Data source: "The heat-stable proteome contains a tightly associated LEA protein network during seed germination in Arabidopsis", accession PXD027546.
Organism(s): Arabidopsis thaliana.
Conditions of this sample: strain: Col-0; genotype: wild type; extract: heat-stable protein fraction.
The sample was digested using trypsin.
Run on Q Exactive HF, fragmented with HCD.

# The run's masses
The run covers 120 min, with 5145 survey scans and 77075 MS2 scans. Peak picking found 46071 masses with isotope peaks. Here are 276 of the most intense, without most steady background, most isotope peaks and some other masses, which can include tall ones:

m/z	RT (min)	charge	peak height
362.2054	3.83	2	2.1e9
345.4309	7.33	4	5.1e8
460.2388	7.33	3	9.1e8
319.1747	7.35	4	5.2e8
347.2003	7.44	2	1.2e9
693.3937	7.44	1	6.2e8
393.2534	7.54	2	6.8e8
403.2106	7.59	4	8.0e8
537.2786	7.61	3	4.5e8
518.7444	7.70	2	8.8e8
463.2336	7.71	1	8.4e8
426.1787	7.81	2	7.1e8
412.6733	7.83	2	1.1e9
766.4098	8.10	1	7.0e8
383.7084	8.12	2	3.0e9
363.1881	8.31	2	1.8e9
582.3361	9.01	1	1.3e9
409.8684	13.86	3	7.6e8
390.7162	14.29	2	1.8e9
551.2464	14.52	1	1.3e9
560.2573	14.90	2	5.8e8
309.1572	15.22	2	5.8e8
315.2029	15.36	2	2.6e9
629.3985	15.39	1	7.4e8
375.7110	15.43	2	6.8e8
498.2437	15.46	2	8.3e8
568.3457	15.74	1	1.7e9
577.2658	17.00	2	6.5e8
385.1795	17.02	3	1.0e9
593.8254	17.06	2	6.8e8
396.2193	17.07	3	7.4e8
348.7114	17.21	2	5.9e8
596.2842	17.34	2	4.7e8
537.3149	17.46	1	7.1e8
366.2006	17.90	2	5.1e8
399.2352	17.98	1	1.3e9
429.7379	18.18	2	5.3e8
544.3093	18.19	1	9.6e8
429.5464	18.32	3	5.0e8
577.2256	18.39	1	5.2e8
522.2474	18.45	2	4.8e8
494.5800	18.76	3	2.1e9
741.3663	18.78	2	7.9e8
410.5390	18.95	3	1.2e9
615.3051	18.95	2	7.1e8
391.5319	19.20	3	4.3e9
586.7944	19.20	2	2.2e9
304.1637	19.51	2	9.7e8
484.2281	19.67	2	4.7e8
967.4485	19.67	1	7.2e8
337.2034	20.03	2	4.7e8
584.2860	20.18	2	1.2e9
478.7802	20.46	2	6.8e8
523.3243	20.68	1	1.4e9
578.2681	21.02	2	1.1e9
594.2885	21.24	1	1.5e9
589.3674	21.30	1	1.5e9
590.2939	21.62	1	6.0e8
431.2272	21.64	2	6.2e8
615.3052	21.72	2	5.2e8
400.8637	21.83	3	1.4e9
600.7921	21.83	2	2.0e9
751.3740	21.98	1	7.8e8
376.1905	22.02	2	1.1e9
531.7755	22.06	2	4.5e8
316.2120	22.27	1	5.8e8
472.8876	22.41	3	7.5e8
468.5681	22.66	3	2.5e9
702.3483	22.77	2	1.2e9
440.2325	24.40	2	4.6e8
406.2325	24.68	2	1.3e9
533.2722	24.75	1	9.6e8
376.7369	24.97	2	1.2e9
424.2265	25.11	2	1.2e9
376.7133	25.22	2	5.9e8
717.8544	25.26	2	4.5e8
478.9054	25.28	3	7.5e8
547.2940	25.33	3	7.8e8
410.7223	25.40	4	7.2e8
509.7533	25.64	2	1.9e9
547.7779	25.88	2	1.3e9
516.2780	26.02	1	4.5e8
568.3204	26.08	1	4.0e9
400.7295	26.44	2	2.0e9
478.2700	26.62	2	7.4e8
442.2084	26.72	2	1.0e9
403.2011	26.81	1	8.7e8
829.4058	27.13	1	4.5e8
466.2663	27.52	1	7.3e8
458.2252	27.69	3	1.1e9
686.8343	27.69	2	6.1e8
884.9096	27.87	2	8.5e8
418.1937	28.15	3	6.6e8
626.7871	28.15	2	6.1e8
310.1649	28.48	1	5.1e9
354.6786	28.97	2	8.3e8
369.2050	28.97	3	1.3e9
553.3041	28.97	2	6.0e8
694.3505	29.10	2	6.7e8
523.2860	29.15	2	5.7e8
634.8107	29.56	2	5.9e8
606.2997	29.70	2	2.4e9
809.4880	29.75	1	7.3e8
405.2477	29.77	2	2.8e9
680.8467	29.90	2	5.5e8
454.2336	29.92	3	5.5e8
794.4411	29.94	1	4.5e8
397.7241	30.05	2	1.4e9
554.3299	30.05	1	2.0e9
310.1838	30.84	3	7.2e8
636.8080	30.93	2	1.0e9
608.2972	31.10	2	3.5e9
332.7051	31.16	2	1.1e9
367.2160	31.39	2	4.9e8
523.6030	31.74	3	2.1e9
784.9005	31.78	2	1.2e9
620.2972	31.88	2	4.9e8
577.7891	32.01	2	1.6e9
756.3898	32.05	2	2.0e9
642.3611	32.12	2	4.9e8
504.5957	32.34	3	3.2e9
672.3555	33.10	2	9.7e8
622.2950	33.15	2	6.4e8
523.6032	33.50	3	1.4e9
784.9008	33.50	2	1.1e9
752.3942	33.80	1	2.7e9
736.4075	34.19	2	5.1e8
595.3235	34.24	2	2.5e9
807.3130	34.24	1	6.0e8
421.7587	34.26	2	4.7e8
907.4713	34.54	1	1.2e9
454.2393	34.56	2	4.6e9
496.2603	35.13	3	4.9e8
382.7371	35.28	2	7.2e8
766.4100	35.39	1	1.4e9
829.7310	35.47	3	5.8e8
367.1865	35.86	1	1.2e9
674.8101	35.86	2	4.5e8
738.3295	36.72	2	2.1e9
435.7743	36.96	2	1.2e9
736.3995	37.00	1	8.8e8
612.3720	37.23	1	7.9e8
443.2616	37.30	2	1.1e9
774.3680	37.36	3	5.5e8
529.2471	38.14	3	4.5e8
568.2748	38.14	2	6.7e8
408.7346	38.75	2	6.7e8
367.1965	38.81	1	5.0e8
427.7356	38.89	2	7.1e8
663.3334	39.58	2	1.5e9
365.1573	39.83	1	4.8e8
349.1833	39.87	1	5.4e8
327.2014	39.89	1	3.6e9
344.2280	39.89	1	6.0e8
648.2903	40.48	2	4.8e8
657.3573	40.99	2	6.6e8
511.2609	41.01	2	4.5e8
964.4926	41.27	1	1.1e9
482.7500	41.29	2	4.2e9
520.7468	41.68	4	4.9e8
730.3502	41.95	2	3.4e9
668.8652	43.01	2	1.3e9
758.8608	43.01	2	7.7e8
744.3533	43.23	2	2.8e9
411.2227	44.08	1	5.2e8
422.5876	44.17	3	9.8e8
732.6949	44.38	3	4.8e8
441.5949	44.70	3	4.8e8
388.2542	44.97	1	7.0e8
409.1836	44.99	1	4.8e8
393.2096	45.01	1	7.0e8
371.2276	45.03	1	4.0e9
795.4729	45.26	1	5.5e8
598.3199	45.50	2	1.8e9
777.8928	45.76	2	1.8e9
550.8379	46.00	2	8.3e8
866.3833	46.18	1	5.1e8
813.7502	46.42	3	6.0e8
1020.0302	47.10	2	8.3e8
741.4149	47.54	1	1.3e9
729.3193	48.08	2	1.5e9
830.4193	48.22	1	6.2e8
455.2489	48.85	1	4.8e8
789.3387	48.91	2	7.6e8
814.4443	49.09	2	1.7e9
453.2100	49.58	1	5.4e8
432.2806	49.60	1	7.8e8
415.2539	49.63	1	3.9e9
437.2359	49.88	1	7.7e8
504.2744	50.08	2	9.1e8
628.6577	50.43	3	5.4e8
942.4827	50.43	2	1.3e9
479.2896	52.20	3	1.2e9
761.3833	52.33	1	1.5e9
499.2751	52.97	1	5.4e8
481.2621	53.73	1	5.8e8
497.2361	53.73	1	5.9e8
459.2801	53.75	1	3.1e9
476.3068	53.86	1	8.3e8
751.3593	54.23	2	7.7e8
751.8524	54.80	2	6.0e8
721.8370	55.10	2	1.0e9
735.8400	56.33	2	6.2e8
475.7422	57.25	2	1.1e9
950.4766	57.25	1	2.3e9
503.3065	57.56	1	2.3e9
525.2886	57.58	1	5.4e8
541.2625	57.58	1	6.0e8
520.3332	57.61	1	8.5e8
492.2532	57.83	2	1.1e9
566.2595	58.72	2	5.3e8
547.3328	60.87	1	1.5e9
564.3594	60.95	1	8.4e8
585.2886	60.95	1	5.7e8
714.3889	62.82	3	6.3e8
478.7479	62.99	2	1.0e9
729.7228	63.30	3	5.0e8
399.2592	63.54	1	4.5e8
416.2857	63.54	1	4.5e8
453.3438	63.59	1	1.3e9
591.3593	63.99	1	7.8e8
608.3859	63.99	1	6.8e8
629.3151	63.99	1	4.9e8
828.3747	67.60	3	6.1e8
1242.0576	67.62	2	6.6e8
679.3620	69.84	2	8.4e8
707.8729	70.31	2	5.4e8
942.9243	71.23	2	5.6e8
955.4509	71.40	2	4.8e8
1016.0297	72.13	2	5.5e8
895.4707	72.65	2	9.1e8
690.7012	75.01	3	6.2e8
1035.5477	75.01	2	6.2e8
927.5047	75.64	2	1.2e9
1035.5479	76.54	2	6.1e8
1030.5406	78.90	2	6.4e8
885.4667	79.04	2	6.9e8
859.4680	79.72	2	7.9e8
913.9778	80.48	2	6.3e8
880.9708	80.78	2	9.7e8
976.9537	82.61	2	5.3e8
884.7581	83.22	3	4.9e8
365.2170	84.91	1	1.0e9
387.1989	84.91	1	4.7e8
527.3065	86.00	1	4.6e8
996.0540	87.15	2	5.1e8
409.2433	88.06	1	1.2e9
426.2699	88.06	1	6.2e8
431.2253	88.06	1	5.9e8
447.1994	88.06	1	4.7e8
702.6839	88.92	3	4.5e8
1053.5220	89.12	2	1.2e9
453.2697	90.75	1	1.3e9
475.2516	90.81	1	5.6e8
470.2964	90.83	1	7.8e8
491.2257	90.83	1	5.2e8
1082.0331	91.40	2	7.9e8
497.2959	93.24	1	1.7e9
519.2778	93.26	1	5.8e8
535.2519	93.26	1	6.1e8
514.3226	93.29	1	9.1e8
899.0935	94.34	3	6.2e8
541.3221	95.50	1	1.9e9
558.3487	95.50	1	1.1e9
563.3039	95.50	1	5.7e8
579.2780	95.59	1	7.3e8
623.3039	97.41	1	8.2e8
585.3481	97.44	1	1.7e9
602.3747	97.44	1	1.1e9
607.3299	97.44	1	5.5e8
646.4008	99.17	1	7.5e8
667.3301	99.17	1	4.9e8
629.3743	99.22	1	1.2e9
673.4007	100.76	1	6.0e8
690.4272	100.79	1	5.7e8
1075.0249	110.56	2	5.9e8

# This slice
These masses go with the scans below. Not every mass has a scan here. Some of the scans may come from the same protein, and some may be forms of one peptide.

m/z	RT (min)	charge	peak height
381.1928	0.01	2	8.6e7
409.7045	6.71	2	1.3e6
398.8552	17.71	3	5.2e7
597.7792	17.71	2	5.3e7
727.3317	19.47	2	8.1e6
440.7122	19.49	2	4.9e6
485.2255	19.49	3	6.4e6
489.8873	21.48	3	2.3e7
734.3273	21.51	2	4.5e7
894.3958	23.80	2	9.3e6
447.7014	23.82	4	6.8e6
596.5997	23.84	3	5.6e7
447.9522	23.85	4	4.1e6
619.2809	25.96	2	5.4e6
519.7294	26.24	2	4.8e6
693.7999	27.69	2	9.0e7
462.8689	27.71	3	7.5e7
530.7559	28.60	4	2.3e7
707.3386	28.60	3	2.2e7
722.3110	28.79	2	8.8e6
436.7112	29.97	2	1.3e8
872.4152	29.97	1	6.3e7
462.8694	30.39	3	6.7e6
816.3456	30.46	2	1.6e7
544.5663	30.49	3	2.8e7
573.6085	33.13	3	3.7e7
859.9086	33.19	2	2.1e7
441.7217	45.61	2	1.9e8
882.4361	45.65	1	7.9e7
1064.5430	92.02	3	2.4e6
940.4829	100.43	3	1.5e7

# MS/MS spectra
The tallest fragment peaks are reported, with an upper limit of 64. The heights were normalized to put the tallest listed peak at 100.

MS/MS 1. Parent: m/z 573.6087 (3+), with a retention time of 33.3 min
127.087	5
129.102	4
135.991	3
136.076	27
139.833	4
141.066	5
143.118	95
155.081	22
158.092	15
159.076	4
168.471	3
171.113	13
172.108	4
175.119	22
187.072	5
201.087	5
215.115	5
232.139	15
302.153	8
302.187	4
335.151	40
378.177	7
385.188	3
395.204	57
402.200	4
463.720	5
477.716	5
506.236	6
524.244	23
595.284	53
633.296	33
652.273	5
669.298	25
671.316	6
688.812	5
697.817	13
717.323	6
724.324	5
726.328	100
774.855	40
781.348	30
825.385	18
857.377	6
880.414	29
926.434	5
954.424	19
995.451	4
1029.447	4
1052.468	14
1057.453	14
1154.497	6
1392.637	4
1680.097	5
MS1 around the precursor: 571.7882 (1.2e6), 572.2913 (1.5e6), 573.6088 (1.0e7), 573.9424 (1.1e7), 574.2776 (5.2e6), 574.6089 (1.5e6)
Peptide: GIPGEGRGDVGEAEYGR
Probability correct: 0.99
Competing matches: -
Matched peaks:
- y1, 175.119
- y2, 232.139
- y3, 395.204
- y4, 524.244
- y5, 595.284
- y6, 724.324
- y7, 781.348
- y8, 880.414
- y9, 995.451
- y10, 1052.468
- y12 2+, 633.296
- y13 2+, 697.817
- y14 2+, 726.328
- y15 2+, 774.855
- b2, 171.113
- y1-NH3, 158.092
- y2-NH3, 215.115
- y3-NH3, 378.177
- y4-H2O, 506.236
- y13-H2O 2+, 688.812
- y14-H2O 2+, 717.323
- a2, 143.118
- internal-PG-CO, 127.087
- internal-PG, 155.081
- internal-GE-CO, 159.076
- internal-GE, 187.072
- internal-EA, 201.087
- imm Y, 136.076

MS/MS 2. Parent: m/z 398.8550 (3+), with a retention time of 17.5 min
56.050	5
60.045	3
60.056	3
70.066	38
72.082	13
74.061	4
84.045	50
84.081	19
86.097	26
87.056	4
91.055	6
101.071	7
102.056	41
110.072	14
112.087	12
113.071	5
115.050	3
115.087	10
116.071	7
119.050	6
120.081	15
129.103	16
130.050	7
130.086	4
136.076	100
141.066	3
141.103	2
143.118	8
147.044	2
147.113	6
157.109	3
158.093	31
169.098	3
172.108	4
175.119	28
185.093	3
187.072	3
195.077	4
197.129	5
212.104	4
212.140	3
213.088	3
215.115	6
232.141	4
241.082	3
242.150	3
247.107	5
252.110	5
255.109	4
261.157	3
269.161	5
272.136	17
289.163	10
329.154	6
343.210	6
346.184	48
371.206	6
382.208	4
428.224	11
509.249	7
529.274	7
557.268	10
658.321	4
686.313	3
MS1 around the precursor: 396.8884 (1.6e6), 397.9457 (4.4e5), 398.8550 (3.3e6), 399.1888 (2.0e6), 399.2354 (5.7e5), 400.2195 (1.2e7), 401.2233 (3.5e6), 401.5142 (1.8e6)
Peptide: RDVGEEYGGGR
Probability correct: 0.99
Competing matches: -
Matched peaks:
- y1, 175.119
- y2, 232.141
- y3, 289.163
- y4, 346.184
- y5, 509.249
- b2, 272.136
- b3, 371.206
- b4, 428.224
- b5, 557.268
- b6, 686.313
- y1-H2O, 157.109
- y1-NH3, 158.093
- y2-NH3, 215.115
- y4-NH3, 329.154
- b2-NH3, 255.109
- a3, 343.210
- a5, 529.274
- a6, 658.321
- internal-GG-CO, 87.056
- internal-GG, 115.050
- internal-GE, 187.072
- imm V, 72.082
- imm E-H2O, 84.045
- imm E, 102.056
- imm R-NH3, 112.087
- imm Y, 136.076

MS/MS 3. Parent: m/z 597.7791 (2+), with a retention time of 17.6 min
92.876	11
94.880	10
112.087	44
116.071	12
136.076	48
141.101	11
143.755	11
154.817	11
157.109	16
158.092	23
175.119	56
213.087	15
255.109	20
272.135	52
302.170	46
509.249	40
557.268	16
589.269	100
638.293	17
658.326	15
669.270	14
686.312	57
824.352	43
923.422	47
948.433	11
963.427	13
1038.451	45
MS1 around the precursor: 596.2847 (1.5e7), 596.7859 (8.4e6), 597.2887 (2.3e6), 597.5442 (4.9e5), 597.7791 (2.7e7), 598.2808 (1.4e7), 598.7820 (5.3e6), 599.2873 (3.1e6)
The same neutral mass as scan 2, at another charge and at about the same time. Recurring here: scan 2's b2, b5, b6, y1 and y5.
Peptide: RDVGEEYGGGR
Probability correct: 0.99
Competing matches: -
Matched peaks:
- y1, 175.119
- y5, 509.249
- y6, 638.293
- y8, 824.352
- y9, 923.422
- y10, 1038.451
- b2, 272.135
- b5, 557.268
- b6, 686.312
- b9, 963.427
- y1-H2O, 157.109
- y1-NH3, 158.092
- b2-NH3, 255.109
- parent-NH3 2+, 589.269
- imm R-NH3, 112.087
- imm Y, 136.076

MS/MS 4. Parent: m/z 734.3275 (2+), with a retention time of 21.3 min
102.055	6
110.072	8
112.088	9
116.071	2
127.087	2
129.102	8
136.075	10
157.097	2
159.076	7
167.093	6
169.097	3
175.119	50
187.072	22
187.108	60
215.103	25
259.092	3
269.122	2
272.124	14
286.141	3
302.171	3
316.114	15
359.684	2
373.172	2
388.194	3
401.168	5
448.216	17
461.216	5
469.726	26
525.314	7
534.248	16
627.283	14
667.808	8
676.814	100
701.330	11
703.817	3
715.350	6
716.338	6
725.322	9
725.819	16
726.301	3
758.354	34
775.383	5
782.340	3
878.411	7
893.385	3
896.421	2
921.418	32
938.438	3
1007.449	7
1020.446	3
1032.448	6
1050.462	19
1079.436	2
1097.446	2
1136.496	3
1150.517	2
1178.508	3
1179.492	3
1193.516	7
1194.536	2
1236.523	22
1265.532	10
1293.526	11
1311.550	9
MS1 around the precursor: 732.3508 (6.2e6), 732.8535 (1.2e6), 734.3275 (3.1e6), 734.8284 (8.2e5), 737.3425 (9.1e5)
Peptide: DVGEEYGGGRGSER
Probability correct: 0.99
Competing matches: -
Matched peaks:
- y1, 175.119
- y4, 448.216
- y7 2+, 359.684
- y8, 775.383
- y8 2+, 388.194
- y9, 938.438
- y9 2+, 469.726
- y10 2+, 534.248
- y12 2+, 627.283
- y13 2+, 676.814
- b2, 215.103
- b3, 272.124
- b4, 401.168
- b10, 1020.446
- b13, 1293.526
- y7-NH3, 701.330
- y8-NH3, 758.354
- y9-NH3, 921.418
- y9-NH3 2+, 461.216
- y10-NH3, 1050.462
- y11-H2O, 1178.508
- y11-NH3, 1179.492
- y12-NH3, 1236.523
- y13-H2O 2+, 667.808
- a2, 187.108
- a4, 373.172
- parent-H2O 2+, 725.322
- parent-NH3 2+, 725.819
- internal-VG-CO, 129.102
- internal-VG, 157.097
- internal-GE-CO, 159.076
- internal-GE, 187.072
- internal-EE, 259.092
- internal-VGE, 286.141
- internal-GEE, 316.114
- imm E, 102.055
- imm R-NH3, 112.088
- imm Y, 136.075

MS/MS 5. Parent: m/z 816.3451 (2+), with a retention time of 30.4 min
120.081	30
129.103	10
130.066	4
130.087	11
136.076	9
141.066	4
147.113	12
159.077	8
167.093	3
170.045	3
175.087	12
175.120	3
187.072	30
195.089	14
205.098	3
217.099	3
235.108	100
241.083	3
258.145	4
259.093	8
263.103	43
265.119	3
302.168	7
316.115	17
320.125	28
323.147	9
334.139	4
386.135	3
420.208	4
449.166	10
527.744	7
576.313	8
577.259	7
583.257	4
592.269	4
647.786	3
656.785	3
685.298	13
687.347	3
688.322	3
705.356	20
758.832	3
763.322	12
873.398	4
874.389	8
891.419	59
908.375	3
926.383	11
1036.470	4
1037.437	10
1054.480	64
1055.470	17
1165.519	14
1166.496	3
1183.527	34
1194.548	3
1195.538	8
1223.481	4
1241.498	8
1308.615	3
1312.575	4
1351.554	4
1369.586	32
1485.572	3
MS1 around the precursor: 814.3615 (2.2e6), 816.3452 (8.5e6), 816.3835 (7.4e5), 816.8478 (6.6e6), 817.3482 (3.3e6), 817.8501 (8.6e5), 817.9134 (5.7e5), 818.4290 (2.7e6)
Peptide: DFGEEYGEERGSEK
Probability correct: 0.99
Competing matches: -
Matched peaks:
- y1, 147.113
- y4, 420.208
- y5, 576.313
- y6, 705.356
- y8, 891.419
- y9, 1054.480
- y9 2+, 527.744
- y10, 1183.527
- y10 2+, 592.269
- y11, 1312.575
- y11 2+, 656.785
- y12, 1369.586
- y12 2+, 685.298
- y13 2+, 758.832
- b2, 263.103
- b3, 320.125
- b4, 449.166
- b13, 1485.572
- y1-H2O, 129.103
- y1-NH3, 130.087
- y2-H2O, 258.145
- y6-H2O, 687.347
- y6-NH3, 688.322
- y8-H2O, 873.398
- y8-NH3, 874.389
- y9-H2O, 1036.470
- y10-H2O, 1165.519
- y10-NH3, 1166.496
- y10-H2O 2+, 583.257
- y11-H2O 2+, 647.786
- a2, 235.108
- internal-GE-CO, 159.077
- internal-GE, 187.072
- internal-FG, 205.098
- internal-EE-H2O, 241.083
- internal-EE, 259.093
- internal-GEE, 316.115
- internal-FGE, 334.139
- imm F, 120.081
- imm Y, 136.076

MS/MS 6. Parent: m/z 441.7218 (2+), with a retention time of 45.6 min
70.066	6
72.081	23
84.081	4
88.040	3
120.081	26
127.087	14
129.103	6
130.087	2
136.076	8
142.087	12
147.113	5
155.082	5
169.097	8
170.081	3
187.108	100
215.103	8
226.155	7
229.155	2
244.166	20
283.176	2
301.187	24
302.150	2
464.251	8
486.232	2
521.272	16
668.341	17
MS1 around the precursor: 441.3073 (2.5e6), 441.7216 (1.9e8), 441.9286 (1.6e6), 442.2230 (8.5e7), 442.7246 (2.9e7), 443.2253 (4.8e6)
Peptide: DVFGYGPK
Probability correct: 0.99
Competing matches: -
Matched peaks:
- y1, 147.113
- y2, 244.166
- y3, 301.187
- y4, 464.251
- y5, 521.272
- y6, 668.341
- b2, 215.103
- y1-H2O, 129.103
- y1-NH3, 130.087
- y2-H2O, 226.155
- y3-H2O, 283.176
- a1, 88.040
- a2, 187.108
- internal-GP-CO, 127.087
- internal-GP, 155.082
- imm P, 70.066
- imm V, 72.081
- imm K-NH3, 84.081
- imm F, 120.081
- imm Y, 136.076

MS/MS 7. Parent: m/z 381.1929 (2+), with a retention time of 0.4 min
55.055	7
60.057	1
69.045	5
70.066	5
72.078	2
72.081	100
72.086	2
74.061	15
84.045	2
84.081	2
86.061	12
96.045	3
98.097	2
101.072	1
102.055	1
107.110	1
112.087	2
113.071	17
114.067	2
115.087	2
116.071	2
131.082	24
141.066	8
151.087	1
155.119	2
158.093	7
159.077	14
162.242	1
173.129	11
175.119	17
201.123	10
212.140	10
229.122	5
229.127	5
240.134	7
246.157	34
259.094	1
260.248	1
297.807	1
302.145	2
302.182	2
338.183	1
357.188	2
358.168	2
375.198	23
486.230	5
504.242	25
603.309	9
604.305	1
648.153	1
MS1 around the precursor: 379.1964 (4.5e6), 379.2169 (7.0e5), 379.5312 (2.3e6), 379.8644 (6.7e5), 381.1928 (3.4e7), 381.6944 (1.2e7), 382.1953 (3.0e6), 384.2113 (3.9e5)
Peptide: GTVEEAR
Probability correct: 0.98
Competing matches: -
Matched peaks:
- y1, 175.119
- y2, 246.157
- y3, 375.198
- y4, 504.242
- y5, 603.309
- b2, 159.077
- y1-NH3, 158.093
- y2-NH3, 229.127
- y3-H2O, 357.188
- y4-H2O, 486.230
- b2-H2O, 141.066
- b3-H2O, 240.134
- a2, 131.082
- internal-TV-CO, 173.129
- internal-TV, 201.123
- internal-EE, 259.094
- imm V, 72.081
- imm T, 74.061
- imm E-H2O, 84.045
- imm E, 102.055
- imm R-NH3, 112.087

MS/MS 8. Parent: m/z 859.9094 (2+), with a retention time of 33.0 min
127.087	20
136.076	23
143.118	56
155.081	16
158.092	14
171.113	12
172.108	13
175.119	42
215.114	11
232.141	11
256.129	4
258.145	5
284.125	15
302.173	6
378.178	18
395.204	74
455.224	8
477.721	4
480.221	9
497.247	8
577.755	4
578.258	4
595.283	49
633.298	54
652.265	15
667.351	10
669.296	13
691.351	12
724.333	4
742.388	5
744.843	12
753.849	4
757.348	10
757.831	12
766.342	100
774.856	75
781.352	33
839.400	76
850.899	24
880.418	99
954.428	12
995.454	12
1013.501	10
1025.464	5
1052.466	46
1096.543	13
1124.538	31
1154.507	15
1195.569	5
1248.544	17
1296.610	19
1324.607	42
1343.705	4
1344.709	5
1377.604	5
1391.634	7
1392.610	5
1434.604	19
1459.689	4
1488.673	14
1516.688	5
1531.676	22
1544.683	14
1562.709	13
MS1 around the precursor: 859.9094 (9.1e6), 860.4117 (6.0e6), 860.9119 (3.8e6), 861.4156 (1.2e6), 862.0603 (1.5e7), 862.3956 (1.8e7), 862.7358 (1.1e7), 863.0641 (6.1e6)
The same neutral mass as scan 1, in a different charge state and at about the same time. The peaks in common include scan 1's y5, y6, y7, y8, y9, y10, y12 2+ and y15 2+.
Peptide: GIPGEGRGDVGEAEYGR
Probability correct: 0.99
Competing matches: -
Matched peaks:
- y1, 175.119
- y2, 232.141
- y3, 395.204
- y5, 595.283
- y6, 724.333
- y7, 781.352
- y8, 880.418
- y9, 995.454
- y10, 1052.466
- y12 2+, 633.298
- y15 2+, 774.856
- b2, 171.113
- b7, 667.351
- b9, 839.400
- b12, 1124.538
- b13, 1195.569
- b14, 1324.607
- b16, 1544.683
- y1-NH3, 158.092
- y2-NH3, 215.114
- y3-NH3, 378.178
- y5-NH3, 578.258
- y13-NH3, 1377.604
- y15-NH3, 1531.676
- y15-NH3 2+, 766.342
- a2, 143.118
- a12, 1096.543
- parent-H2O 2+, 850.899
- internal-PG-CO, 127.087
- internal-PG, 155.081
- internal-PGE, 284.125
- internal-PGEGR, 497.247
- imm Y, 136.076

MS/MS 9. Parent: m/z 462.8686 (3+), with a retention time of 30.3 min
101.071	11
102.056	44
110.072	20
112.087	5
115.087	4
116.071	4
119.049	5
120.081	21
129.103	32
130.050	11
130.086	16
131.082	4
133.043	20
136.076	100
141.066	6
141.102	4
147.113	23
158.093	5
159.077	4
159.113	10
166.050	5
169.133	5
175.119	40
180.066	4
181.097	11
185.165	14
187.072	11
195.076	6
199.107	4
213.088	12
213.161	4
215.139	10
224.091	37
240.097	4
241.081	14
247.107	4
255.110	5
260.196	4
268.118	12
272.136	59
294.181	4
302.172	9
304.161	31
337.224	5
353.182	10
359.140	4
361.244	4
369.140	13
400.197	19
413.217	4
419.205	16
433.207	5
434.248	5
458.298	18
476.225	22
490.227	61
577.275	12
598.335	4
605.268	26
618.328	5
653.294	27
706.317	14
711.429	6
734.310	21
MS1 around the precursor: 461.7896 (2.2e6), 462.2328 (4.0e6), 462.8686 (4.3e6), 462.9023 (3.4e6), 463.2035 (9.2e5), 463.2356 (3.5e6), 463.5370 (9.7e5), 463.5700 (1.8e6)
Peptide: RDFGEEYGEER
Probability correct: 0.99
Competing matches: -
Matched peaks:
- y1, 175.119
- y2, 304.161
- y3, 433.207
- y4, 490.227
- y5, 653.294
- b2, 272.136
- b3, 419.205
- b4, 476.225
- b5, 605.268
- b6, 734.310
- y1-NH3, 158.093
- b2-NH3, 255.110
- b6-NH3 2+, 359.140
- a5, 577.275
- a6, 706.317
- internal-GE-CO, 159.077
- internal-GE, 187.072
- imm E, 102.056
- imm R-NH3, 112.087
- imm F, 120.081
- imm Y, 136.076

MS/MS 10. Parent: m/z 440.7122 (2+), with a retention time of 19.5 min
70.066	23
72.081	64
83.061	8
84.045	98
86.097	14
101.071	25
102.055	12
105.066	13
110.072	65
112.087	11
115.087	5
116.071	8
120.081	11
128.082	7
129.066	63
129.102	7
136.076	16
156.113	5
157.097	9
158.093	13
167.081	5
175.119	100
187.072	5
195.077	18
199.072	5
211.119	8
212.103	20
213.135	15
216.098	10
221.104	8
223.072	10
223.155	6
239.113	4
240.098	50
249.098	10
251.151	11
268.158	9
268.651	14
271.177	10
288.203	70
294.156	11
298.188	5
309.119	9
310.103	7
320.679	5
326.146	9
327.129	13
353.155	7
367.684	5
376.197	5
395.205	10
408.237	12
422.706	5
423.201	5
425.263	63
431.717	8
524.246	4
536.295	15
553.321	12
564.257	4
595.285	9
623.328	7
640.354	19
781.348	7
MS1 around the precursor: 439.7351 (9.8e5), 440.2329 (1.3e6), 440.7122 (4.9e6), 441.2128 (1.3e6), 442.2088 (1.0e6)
Relative to scan 8, the neutral mass is about 838.39 Da lighter. Recurring here: that scan's y1, y3, y5 and y7.
Peptide: VGEAEYGR
Probability correct: 0.99
Competing matches: -
Matched peaks:
- y1, 175.119
- y3, 395.205
- y4, 524.246
- y5, 595.285
- y7, 781.348
- b2, 157.097
- y1-NH3, 158.093
- a2, 129.102
- imm V, 72.081
- imm E-H2O, 84.045
- imm E, 102.055
- imm R-NH3, 112.087
- imm Y, 136.076

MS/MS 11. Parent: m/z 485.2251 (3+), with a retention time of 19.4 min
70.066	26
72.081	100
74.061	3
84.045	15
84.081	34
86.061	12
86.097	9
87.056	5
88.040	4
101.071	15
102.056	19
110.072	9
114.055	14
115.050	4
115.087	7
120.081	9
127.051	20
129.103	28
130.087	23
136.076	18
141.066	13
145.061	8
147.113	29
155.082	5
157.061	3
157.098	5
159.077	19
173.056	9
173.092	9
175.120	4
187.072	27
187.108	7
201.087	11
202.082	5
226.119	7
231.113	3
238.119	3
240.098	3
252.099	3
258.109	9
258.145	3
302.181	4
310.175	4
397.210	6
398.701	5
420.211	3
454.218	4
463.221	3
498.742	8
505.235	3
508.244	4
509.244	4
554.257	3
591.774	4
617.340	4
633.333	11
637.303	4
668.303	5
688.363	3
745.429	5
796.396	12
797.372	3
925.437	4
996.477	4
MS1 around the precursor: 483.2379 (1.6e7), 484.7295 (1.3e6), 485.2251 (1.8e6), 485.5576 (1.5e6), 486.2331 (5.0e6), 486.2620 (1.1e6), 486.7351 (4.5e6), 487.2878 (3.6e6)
Peptide: GDVGEAEYGRGSEK
Probability correct: 0.99
Competing matches: -
Matched peaks:
- y1, 147.113
- y1 2+, 74.061
- y4, 420.211
- y6, 633.333
- y7, 796.396
- y7 2+, 398.701
- y8, 925.437
- y8 2+, 463.221
- y9, 996.477
- y9 2+, 498.742
- y11 2+, 591.774
- b2, 173.056
- y1-H2O, 129.103
- y1-NH3, 130.087
- y2-H2O, 258.145
- y3-H2O 2+, 173.092
- y8-H2O 2+, 454.218
- y10-H2O 2+, 554.257
- a2, 145.061
- internal-GEA-H2O, 240.098
- internal-GEA, 258.109
- imm V, 72.081
- imm E-H2O, 84.045
- imm K-NH3, 84.081
- imm D, 88.040
- imm E, 102.056
- imm Y, 136.076

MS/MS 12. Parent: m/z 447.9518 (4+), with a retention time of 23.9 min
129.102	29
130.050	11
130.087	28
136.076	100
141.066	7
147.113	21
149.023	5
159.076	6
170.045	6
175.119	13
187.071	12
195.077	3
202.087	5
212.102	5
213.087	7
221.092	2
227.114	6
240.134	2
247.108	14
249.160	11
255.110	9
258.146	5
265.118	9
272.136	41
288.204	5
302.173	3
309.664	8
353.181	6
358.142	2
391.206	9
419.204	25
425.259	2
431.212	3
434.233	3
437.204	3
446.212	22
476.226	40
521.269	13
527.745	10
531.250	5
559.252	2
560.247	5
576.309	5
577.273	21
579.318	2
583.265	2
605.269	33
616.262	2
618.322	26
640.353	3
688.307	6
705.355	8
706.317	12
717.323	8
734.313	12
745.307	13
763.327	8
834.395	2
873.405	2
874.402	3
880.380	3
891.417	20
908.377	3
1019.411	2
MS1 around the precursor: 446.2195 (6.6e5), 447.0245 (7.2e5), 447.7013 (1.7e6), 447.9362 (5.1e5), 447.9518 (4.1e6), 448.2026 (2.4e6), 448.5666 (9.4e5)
Peptide: RDFGEEYGEERGSEK as its M+1 isotope
Probability correct: 0.99
Competing matches: -
Matched peaks:
- y1, 147.113
- y5, 576.309
- y6, 705.355
- y6 2+, 353.181
- y7, 834.395
- y8, 891.417
- y8 2+, 446.212
- y9 2+, 527.745
- b2, 272.136
- b3, 419.204
- b4, 476.226
- b5, 605.269
- b6, 734.313
- y1-H2O, 129.102
- y1-NH3, 130.087
- y2-H2O, 258.146
- y8-H2O, 873.405
- y8-H2O 2+, 437.204
- y10-H2O 2+, 583.265
- b2-NH3, 255.110
- a3, 391.206
- a5, 577.273
- a6, 706.317
- internal-GE-CO, 159.076
- internal-GE, 187.071
- internal-YG, 221.092
- imm Y, 136.076
- y8-H2O isotope, 874.402

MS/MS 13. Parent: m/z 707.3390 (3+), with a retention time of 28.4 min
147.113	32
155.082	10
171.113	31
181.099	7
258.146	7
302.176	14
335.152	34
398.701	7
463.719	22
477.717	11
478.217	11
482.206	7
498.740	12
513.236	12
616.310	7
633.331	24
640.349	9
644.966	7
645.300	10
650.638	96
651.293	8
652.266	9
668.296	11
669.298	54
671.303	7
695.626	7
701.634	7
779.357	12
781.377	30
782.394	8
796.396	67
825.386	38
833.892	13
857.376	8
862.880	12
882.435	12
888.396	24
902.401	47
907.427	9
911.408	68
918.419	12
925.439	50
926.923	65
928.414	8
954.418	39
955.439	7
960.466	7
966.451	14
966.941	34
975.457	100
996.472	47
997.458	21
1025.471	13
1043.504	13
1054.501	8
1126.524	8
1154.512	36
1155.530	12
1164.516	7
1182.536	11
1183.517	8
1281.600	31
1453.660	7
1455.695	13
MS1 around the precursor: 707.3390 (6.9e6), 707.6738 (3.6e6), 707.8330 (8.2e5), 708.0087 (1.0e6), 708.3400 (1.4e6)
Compared with scan 1, this peptide measures about 401.19 Da heavier. The peaks in common include scan 1's b2. Shifted by that mass: scan 1's y2 to 633.331 (y6 here), y3 to 796.396 (y7 here), y4 to 925.439 (y8 here), y5 to 996.472 (y9 here), y7 to 1182.536 (y11 here).
Peptide: GIPGEGRGDVGEAEYGRGSEK
Probability correct: 0.99
Competing matches: -
Matched peaks:
- y1, 147.113
- y6, 633.331
- y7, 796.396
- y7 2+, 398.701
- y8, 925.439
- y9, 996.472
- y9 2+, 498.740
- y11, 1182.536
- y12, 1281.600
- y14, 1453.660
- y16 2+, 833.892
- y18 2+, 926.923
- y19 2+, 975.457
- y19 3+, 650.638
- b2, 171.113
- y2-H2O, 258.146
- y6-NH3, 616.310
- y8-H2O, 907.427
- y11-H2O, 1164.516
- y16-NH3 2+, 825.386
- y18-NH3 2+, 918.419
- y19-H2O 2+, 966.451
- y19-NH3 2+, 966.941
- internal-PG, 155.082

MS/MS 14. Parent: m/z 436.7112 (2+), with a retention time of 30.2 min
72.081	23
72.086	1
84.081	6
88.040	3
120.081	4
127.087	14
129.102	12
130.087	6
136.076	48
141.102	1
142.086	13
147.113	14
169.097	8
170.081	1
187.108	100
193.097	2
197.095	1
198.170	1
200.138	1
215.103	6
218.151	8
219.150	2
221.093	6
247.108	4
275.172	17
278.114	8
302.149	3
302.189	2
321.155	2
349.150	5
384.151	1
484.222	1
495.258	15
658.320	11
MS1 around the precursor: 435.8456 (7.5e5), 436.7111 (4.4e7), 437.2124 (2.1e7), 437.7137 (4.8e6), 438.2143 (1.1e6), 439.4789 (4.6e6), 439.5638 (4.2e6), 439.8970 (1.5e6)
Peptide: DVYGYGAK
Probability correct: 0.99
Competing matches: -
Matched peaks:
- y1, 147.113
- y2, 218.151
- y3, 275.172
- y5, 495.258
- y6, 658.320
- b2, 215.103
- y1-H2O, 129.102
- y1-NH3, 130.087
- y2-H2O, 200.138
- b2-H2O, 197.095
- a1, 88.040
- a2, 187.108
- internal-YG-CO, 193.097
- internal-YG, 221.093
- internal-GYG, 278.114
- internal-GYGA, 349.150
- imm V, 72.081
- imm K-NH3, 84.081
- imm Y, 136.076

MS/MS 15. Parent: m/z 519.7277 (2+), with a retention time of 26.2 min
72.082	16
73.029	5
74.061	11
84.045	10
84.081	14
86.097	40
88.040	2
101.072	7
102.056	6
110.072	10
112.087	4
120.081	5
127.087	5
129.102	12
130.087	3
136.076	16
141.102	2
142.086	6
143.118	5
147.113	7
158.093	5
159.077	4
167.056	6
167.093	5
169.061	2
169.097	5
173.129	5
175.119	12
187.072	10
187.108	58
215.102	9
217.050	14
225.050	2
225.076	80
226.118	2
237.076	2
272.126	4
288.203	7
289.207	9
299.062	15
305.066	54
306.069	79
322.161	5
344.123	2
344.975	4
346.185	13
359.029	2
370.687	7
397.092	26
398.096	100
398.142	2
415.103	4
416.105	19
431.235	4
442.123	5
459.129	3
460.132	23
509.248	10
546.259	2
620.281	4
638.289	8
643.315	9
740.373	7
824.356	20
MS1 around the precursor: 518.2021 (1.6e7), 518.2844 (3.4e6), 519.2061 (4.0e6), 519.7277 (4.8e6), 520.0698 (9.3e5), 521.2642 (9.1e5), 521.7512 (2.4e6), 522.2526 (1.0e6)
Compared with scan 2, this peptide measures about 156.10 Da lighter. Recurring here: that scan's y1, y4 and y5. Moved by the same mass: that scan's b3 to 215.102 (b2 here), b4 to 272.126 (b3 here).
Peptide: DVGEEYGGGR
Probability correct: 0.99
Competing matches: -
Matched peaks:
- y1, 175.119
- y4, 346.185
- y5, 509.248
- y6, 638.289
- y8, 824.356
- b2, 215.102
- b3, 272.126
- y1-NH3, 158.093
- y6-H2O, 620.281
- a1, 88.040
- a2, 187.108
- imm V, 72.082
- imm E-H2O, 84.045
- imm E, 102.056
- imm R-NH3, 112.087
- imm Y, 136.076

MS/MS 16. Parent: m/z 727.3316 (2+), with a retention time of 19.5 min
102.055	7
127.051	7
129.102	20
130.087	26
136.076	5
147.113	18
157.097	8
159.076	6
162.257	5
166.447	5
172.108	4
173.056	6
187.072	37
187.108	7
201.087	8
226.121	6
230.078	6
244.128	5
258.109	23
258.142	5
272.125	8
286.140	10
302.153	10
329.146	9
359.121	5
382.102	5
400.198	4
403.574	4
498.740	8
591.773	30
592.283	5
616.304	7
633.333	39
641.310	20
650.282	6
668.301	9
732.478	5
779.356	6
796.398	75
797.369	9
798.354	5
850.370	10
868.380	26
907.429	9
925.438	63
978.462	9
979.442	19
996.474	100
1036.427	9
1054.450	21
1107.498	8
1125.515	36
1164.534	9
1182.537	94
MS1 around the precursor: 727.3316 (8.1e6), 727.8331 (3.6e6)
Same neutral mass as scan 11, in a different charge state and at about the same time. Shared peaks include scan 11's b2, y1, y6, y7, y8, y9, y9 2+ and y11 2+.
Peptide: GDVGEAEYGRGSEK
Probability correct: 0.99
Competing matches: -
Matched peaks:
- y1, 147.113
- y6, 633.333
- y7, 796.398
- y8, 925.438
- y9, 996.474
- y9 2+, 498.740
- y10, 1125.515
- y11, 1182.537
- y11 2+, 591.773
- y12 2+, 641.310
- b2, 173.056
- b3, 272.125
- b4, 329.146
- y1-H2O, 129.102
- y1-NH3, 130.087
- y2-H2O, 258.142
- y6-NH3, 616.304
- y8-H2O, 907.429
- y9-H2O, 978.462
- y9-NH3, 979.442
- y10-H2O, 1107.498
- y11-H2O, 1164.534
- a3, 244.128
- internal-VG, 157.097
- internal-GE-CO, 159.076
- internal-GE, 187.072
- internal-EA, 201.087
- internal-GEA, 258.109
- internal-VGE, 286.140
- imm E, 102.055
- imm Y, 136.076

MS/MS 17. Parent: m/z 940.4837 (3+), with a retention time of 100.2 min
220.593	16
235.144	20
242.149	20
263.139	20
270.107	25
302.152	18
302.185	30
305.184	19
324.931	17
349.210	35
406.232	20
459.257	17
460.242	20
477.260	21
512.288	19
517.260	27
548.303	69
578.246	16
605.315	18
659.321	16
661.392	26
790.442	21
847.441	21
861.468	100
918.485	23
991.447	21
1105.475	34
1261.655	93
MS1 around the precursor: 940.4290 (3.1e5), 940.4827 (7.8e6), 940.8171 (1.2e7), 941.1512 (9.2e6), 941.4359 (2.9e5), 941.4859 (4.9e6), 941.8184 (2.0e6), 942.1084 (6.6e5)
Peptide: YVE(cam)EEGVGAGGVLGAIGETIAEIAQTTK
Probability correct: 0.15
Competing matches: YVEE(cam)EGVGAGGVLGAIGETIAEIAQTTK (0.15); something unlisted (0.70)
Matched peaks, assuming the first:
- y3, 349.210
- y4, 477.260
- y5, 548.303
- y6, 661.392
- y7, 790.442
- y8, 861.468
- y12, 1261.655
- b2, 263.139
- b4, 578.246
- b9, 991.447
- b11, 1105.475
- y4-H2O, 459.257
- y4-NH3, 460.242
- a2, 235.144
- internal-LGA, 242.149

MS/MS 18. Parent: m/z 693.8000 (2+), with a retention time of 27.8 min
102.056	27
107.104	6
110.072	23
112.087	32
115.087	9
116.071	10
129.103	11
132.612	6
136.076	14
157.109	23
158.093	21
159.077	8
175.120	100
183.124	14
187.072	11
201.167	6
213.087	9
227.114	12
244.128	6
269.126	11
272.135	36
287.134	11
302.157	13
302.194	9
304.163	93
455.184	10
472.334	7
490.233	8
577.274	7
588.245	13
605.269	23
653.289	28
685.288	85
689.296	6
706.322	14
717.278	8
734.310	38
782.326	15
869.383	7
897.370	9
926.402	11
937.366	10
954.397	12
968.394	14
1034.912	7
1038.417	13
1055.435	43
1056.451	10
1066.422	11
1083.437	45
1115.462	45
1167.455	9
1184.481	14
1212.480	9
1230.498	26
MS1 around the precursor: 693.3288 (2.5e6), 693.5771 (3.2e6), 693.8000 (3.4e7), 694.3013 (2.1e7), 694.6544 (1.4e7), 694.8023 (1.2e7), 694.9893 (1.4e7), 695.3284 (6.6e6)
Same neutral mass as scan 9, in a different charge state, but 3 min earlier. Recurring here: scan 9's b2, b5, b6, y1, y2 and y5.
Peptide: RDFGEEYGEER
Probability correct: 0.99
Competing matches: -
Matched peaks:
- y1, 175.120
- y2, 304.163
- y5, 653.289
- y6, 782.326
- y8, 968.394
- y9, 1115.462
- y10, 1230.498
- b2, 272.135
- b5, 605.269
- b6, 734.310
- b7, 897.370
- b8, 954.397
- b9, 1083.437
- b10, 1212.480
- y1-H2O, 157.109
- y1-NH3, 158.093
- y2-NH3, 287.134
- b5-NH3, 588.245
- b6-NH3, 717.278
- b8-NH3, 937.366
- b9-NH3, 1066.422
- a5, 577.274
- a7, 869.383
- a8, 926.402
- a10, 1184.481
- parent-NH3 2+, 685.288
- internal-GE-CO, 159.077
- internal-GE, 187.072
- imm E, 102.056
- imm R-NH3, 112.087
- imm Y, 136.076

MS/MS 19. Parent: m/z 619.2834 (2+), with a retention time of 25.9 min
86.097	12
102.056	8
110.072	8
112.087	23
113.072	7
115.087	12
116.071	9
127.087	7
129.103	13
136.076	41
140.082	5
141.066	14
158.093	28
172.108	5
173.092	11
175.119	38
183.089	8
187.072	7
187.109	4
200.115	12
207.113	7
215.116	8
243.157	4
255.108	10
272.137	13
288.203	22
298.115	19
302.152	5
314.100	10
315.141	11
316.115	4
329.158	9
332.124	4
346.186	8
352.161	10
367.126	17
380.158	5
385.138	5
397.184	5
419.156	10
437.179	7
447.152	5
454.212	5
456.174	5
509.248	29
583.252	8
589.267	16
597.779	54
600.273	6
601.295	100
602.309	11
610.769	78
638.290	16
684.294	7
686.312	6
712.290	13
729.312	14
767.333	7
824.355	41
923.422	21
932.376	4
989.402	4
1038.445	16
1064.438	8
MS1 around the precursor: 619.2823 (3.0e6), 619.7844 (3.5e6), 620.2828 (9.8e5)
Compared with scan 3, this peptide measures about 43.01 Da heavier. The peaks in common include that scan's y1, y5, y6, y8, y9 and y10. Moved by the same mass: scan 3's b2 to 315.141, b5 to 600.273, b6 to 729.312.
Peptide: (carb)-RDVGEEYGGGR
Probability correct: 0.90
Competing matches: -
Matched peaks:
- y1, 175.119
- y4, 346.186
- y5, 509.248
- y6, 638.290
- y7, 767.333
- y8, 824.355
- y9, 923.422
- y10, 1038.445
- b1, 200.115
- b2, 315.141
- b5, 600.273
- b6, 729.312
- y1-NH3, 158.093
- y2-NH3, 215.116
- y3-NH3, 272.137
- y4-NH3, 329.158
- b2-NH3, 298.115
- b3-NH3, 397.184
- b4-NH3, 454.212
- b5-NH3, 583.252
- b6-NH3, 712.290
- b8-NH3, 932.376
- b9-NH3, 989.402
- parent-NH3 2+, 610.769
- internal-GE, 187.072
- internal-GEE, 316.115
- imm E, 102.056
- imm R-NH3, 112.087
- imm Y, 136.076

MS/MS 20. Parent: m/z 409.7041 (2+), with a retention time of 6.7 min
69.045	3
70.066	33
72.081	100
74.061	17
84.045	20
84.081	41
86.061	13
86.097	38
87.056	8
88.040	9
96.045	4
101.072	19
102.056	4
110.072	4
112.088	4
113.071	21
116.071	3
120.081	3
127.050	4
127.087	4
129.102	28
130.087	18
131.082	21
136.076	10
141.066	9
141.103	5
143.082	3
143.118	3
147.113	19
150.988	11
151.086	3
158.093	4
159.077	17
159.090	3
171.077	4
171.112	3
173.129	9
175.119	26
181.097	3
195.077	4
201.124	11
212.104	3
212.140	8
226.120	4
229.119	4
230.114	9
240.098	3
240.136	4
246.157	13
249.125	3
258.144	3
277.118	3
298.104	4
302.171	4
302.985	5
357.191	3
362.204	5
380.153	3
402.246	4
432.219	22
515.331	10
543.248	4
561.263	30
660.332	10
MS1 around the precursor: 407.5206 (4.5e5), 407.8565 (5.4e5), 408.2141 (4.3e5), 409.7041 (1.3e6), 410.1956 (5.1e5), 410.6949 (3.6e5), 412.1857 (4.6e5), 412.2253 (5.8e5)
Relative to scan 7, this peptide measures about 57.02 Da heavier. Recurring here: that scan's b2, y1 and y2. Moved by the same mass: that scan's y3 to 432.219, y4 to 561.263, y5 to 660.332.
Peptide: GTVEE(cam)AR
Probability correct: 0.70
Competing matches: GTVE(cam)EAR (0.05); something unlisted (0.25)
Matched peaks, assuming the first:
- y1, 175.119
- y2, 246.157
- y3, 432.219
- y4, 561.263
- y5, 660.332
- b2, 159.077
- b3, 258.144
- y1-NH3, 158.093
- y4-H2O, 543.248
- b2-H2O, 141.066
- b3-H2O, 240.136
- a2, 131.082
- imm V, 72.081
- imm T, 74.061
- imm E-H2O, 84.045
- imm E, 102.056
- imm R-NH3, 112.088

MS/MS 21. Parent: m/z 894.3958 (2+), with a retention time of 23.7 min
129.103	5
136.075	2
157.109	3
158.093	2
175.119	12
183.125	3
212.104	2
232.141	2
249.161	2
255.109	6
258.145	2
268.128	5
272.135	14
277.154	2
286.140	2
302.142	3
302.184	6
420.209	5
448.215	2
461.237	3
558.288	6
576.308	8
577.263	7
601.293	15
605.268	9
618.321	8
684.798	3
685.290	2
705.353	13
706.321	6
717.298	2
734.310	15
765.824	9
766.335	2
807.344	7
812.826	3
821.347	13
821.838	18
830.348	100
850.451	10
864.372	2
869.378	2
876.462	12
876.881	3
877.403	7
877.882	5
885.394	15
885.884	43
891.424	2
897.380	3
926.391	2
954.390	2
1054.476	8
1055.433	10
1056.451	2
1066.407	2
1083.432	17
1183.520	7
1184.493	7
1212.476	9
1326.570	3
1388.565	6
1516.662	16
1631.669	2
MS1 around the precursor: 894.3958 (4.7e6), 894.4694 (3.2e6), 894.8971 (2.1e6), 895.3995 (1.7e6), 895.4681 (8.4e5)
Against scan 5, the neutral mass is about 156.10 Da heavier. The peaks in common include scan 5's y4, y5, y6, y8, y9, y10 and y12 2+. Shifted by that mass: scan 5's b4 to 605.268 (b5 here).
Peptide: RDFGEEYGEERGSEK
Probability correct: 0.99
Competing matches: -
Matched peaks:
- y4, 420.209
- y5, 576.308
- y6, 705.353
- y8, 891.424
- y9, 1054.476
- y10, 1183.520
- y12 2+, 685.290
- y13, 1516.662
- y14, 1631.669
- b2, 272.135
- b5, 605.268
- b6, 734.310
- b7, 897.380
- b8, 954.390
- b9, 1083.432
- b10, 1212.476
- b11 2+, 684.798
- b14 2+, 821.347
- y1-H2O, 129.103
- y2-H2O, 258.145
- y14-H2O 2+, 807.344
- b2-NH3, 255.109
- b6-NH3, 717.298
- b9-NH3, 1066.407
- b14-NH3 2+, 812.826
- a7, 869.378
- parent-H2O 2+, 885.394
- parent-NH3 2+, 885.884
- imm Y, 136.075

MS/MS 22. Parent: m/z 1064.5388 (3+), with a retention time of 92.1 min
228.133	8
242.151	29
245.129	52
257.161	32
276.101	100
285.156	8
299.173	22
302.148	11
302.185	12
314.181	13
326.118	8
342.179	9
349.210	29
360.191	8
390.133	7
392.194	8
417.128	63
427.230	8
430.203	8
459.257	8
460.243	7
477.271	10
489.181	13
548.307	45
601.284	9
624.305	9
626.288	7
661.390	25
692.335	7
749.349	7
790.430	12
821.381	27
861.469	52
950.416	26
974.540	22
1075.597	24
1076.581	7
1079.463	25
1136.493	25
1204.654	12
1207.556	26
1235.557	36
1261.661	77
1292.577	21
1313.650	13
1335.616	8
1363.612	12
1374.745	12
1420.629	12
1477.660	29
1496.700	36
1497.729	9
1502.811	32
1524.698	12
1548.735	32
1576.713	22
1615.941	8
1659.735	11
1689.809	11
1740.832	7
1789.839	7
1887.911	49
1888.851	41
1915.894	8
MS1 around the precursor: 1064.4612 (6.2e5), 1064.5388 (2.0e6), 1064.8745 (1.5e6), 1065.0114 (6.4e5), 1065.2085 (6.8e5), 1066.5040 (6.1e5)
Peptide: GSERYVEEEGVGAGGVLGAIGETIAEIAQTTK
Probability correct: 0.99
Competing matches: -
Matched peaks:
- y3, 349.210
- y4, 477.271
- y5, 548.307
- y6, 661.390
- y7, 790.430
- y8, 861.469
- y9, 974.540
- y10, 1075.597
- y11, 1204.654
- y12, 1261.661
- y13, 1374.745
- y15, 1502.811
- b4, 430.203
- b6, 692.335
- b7, 821.381
- b8, 950.416
- b9, 1079.463
- b10, 1136.493
- b11, 1235.557
- b12, 1292.577
- b13, 1363.612
- b14, 1420.629
- b15, 1477.660
- b16, 1576.713
- b17, 1689.809
- y4-H2O, 459.257
- y4-NH3, 460.243
- b27-H2O 2+, 1313.650
- a11, 1207.556
- a13, 1335.616
- a16, 1548.735
- internal-VGA, 228.133
- internal-LGA, 242.151
- internal-GVGA, 285.156
- internal-GAIG, 299.173

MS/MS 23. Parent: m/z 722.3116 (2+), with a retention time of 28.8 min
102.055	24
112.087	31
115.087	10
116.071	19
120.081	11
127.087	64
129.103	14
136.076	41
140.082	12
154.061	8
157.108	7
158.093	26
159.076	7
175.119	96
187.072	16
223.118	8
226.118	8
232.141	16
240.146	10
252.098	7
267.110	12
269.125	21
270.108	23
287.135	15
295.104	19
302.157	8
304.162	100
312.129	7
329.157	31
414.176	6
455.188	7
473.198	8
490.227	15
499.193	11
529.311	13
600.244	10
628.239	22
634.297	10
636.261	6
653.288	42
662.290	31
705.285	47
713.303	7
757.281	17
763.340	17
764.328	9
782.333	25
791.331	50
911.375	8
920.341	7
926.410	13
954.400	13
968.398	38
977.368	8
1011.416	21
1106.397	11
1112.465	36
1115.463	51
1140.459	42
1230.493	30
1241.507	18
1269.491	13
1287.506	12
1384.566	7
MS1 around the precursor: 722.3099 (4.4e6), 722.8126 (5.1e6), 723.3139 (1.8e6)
Peptide: RD(cam)FGEEYGEER
Probability correct: 0.40
Competing matches: (cam)-RDFGEEYGEER (0.35); something unlisted (0.25)
Matched peaks, assuming the first:
- y1, 175.119
- y2, 304.162
- y4, 490.227
- y5, 653.288
- y6, 782.333
- y7, 911.375
- y8, 968.398
- y9, 1115.463
- y10, 1287.506
- b2, 329.157
- b5, 662.290
- b6, 791.331
- b7, 954.400
- b8, 1011.416
- b9, 1140.459
- b10, 1269.491
- y1-H2O, 157.108
- y1-NH3, 158.093
- y2-NH3, 287.135
- y4-NH3, 473.198
- y5-NH3, 636.261
- y6-H2O, 764.328
- b2-NH3, 312.129
- a5, 634.297
- a6, 763.340
- a9, 1112.465
- a10, 1241.507
- parent-H2O 2+, 713.303
- internal-GE-CO, 159.076
- internal-GE, 187.072
- imm E, 102.055
- imm R-NH3, 112.087
- imm F, 120.081
- imm Y, 136.076

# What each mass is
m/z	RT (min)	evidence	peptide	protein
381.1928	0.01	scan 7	GTVEEAR	hypothetical protein (A0A7G2EGW6)
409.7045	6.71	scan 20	GTVEE(cam)AR (uncertain)	hypothetical protein (A0A7G2EGW6), if the peptide is right
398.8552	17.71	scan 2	RDVGEEYGGGR	hypothetical protein (A0A7G2EGW6)
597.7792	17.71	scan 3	RDVGEEYGGGR	hypothetical protein (A0A7G2EGW6)
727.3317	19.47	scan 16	GDVGEAEYGRGSEK	hypothetical protein (A0A7G2EGW6)
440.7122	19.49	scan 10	VGEAEYGR	hypothetical protein (A0A7G2EGW6)
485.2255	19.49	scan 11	GDVGEAEYGRGSEK	hypothetical protein (A0A7G2EGW6)
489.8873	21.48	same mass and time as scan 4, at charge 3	DVGEEYGGGRGSER	hypothetical protein (A0A7G2EGW6)
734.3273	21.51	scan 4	DVGEEYGGGRGSER	hypothetical protein (A0A7G2EGW6)
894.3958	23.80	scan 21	RDFGEEYGEERGSEK	hypothetical protein (A0A7G2EGW6)
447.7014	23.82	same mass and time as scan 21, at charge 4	RDFGEEYGEERGSEK	hypothetical protein (A0A7G2EGW6)
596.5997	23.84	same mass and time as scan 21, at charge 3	RDFGEEYGEERGSEK	hypothetical protein (A0A7G2EGW6)
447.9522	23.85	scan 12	RDFGEEYGEERGSEK as its M+1 isotope	hypothetical protein (A0A7G2EGW6)
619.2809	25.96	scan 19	(carb)-RDVGEEYGGGR	hypothetical protein (A0A7G2EGW6)
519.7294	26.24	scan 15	DVGEEYGGGR	hypothetical protein (A0A7G2EGW6)
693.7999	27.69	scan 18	RDFGEEYGEER	hypothetical protein (A0A7G2EGW6)
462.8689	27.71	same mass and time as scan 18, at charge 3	RDFGEEYGEER	hypothetical protein (A0A7G2EGW6)
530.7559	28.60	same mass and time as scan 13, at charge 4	GIPGEGRGDVGEAEYGRGSEK	hypothetical protein (A0A7G2EGW6)
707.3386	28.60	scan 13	GIPGEGRGDVGEAEYGRGSEK	hypothetical protein (A0A7G2EGW6)
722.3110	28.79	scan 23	RD(cam)FGEEYGEER (only a guess)	hypothetical protein (A0A7G2EGW6), if the peptide is right
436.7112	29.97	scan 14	DVYGYGAK	hypothetical protein (A0A7G2EGW6)
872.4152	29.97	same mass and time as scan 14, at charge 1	DVYGYGAK	hypothetical protein (A0A7G2EGW6)
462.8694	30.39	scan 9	RDFGEEYGEER	hypothetical protein (A0A7G2EGW6)
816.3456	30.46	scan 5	DFGEEYGEERGSEK	hypothetical protein (A0A7G2EGW6)
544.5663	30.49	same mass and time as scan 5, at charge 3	DFGEEYGEERGSEK	hypothetical protein (A0A7G2EGW6)
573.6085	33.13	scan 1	GIPGEGRGDVGEAEYGR	hypothetical protein (A0A7G2EGW6)
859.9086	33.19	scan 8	GIPGEGRGDVGEAEYGR	hypothetical protein (A0A7G2EGW6)
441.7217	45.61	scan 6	DVFGYGPK	hypothetical protein (A0A7G2EGW6)
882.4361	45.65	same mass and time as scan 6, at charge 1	DVFGYGPK	hypothetical protein (A0A7G2EGW6)
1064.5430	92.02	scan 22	GSERYVEEEGVGAGGVLGAIGETIAEIAQTTK	hypothetical protein (A0A7G2EGW6)
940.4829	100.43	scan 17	YVE(cam)EEGVGAGGVLGAIGETIAEIAQTTK (only a guess)	hypothetical protein (A0A7G2EGW6), if the peptide is right

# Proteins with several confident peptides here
- Scans 1, 2, 3, 4, 5, 6, 7, 8, 9, 10, 11, 12, 13, 14, 15, 16, 18, 19, 21 and 22: 14 peptides of hypothetical protein (AT9943_LOCUS9247, A0A7G2EGW6). These scans cover residues 827-928 of its 957 residues. Scans 17, 20 and 23 may belong here too.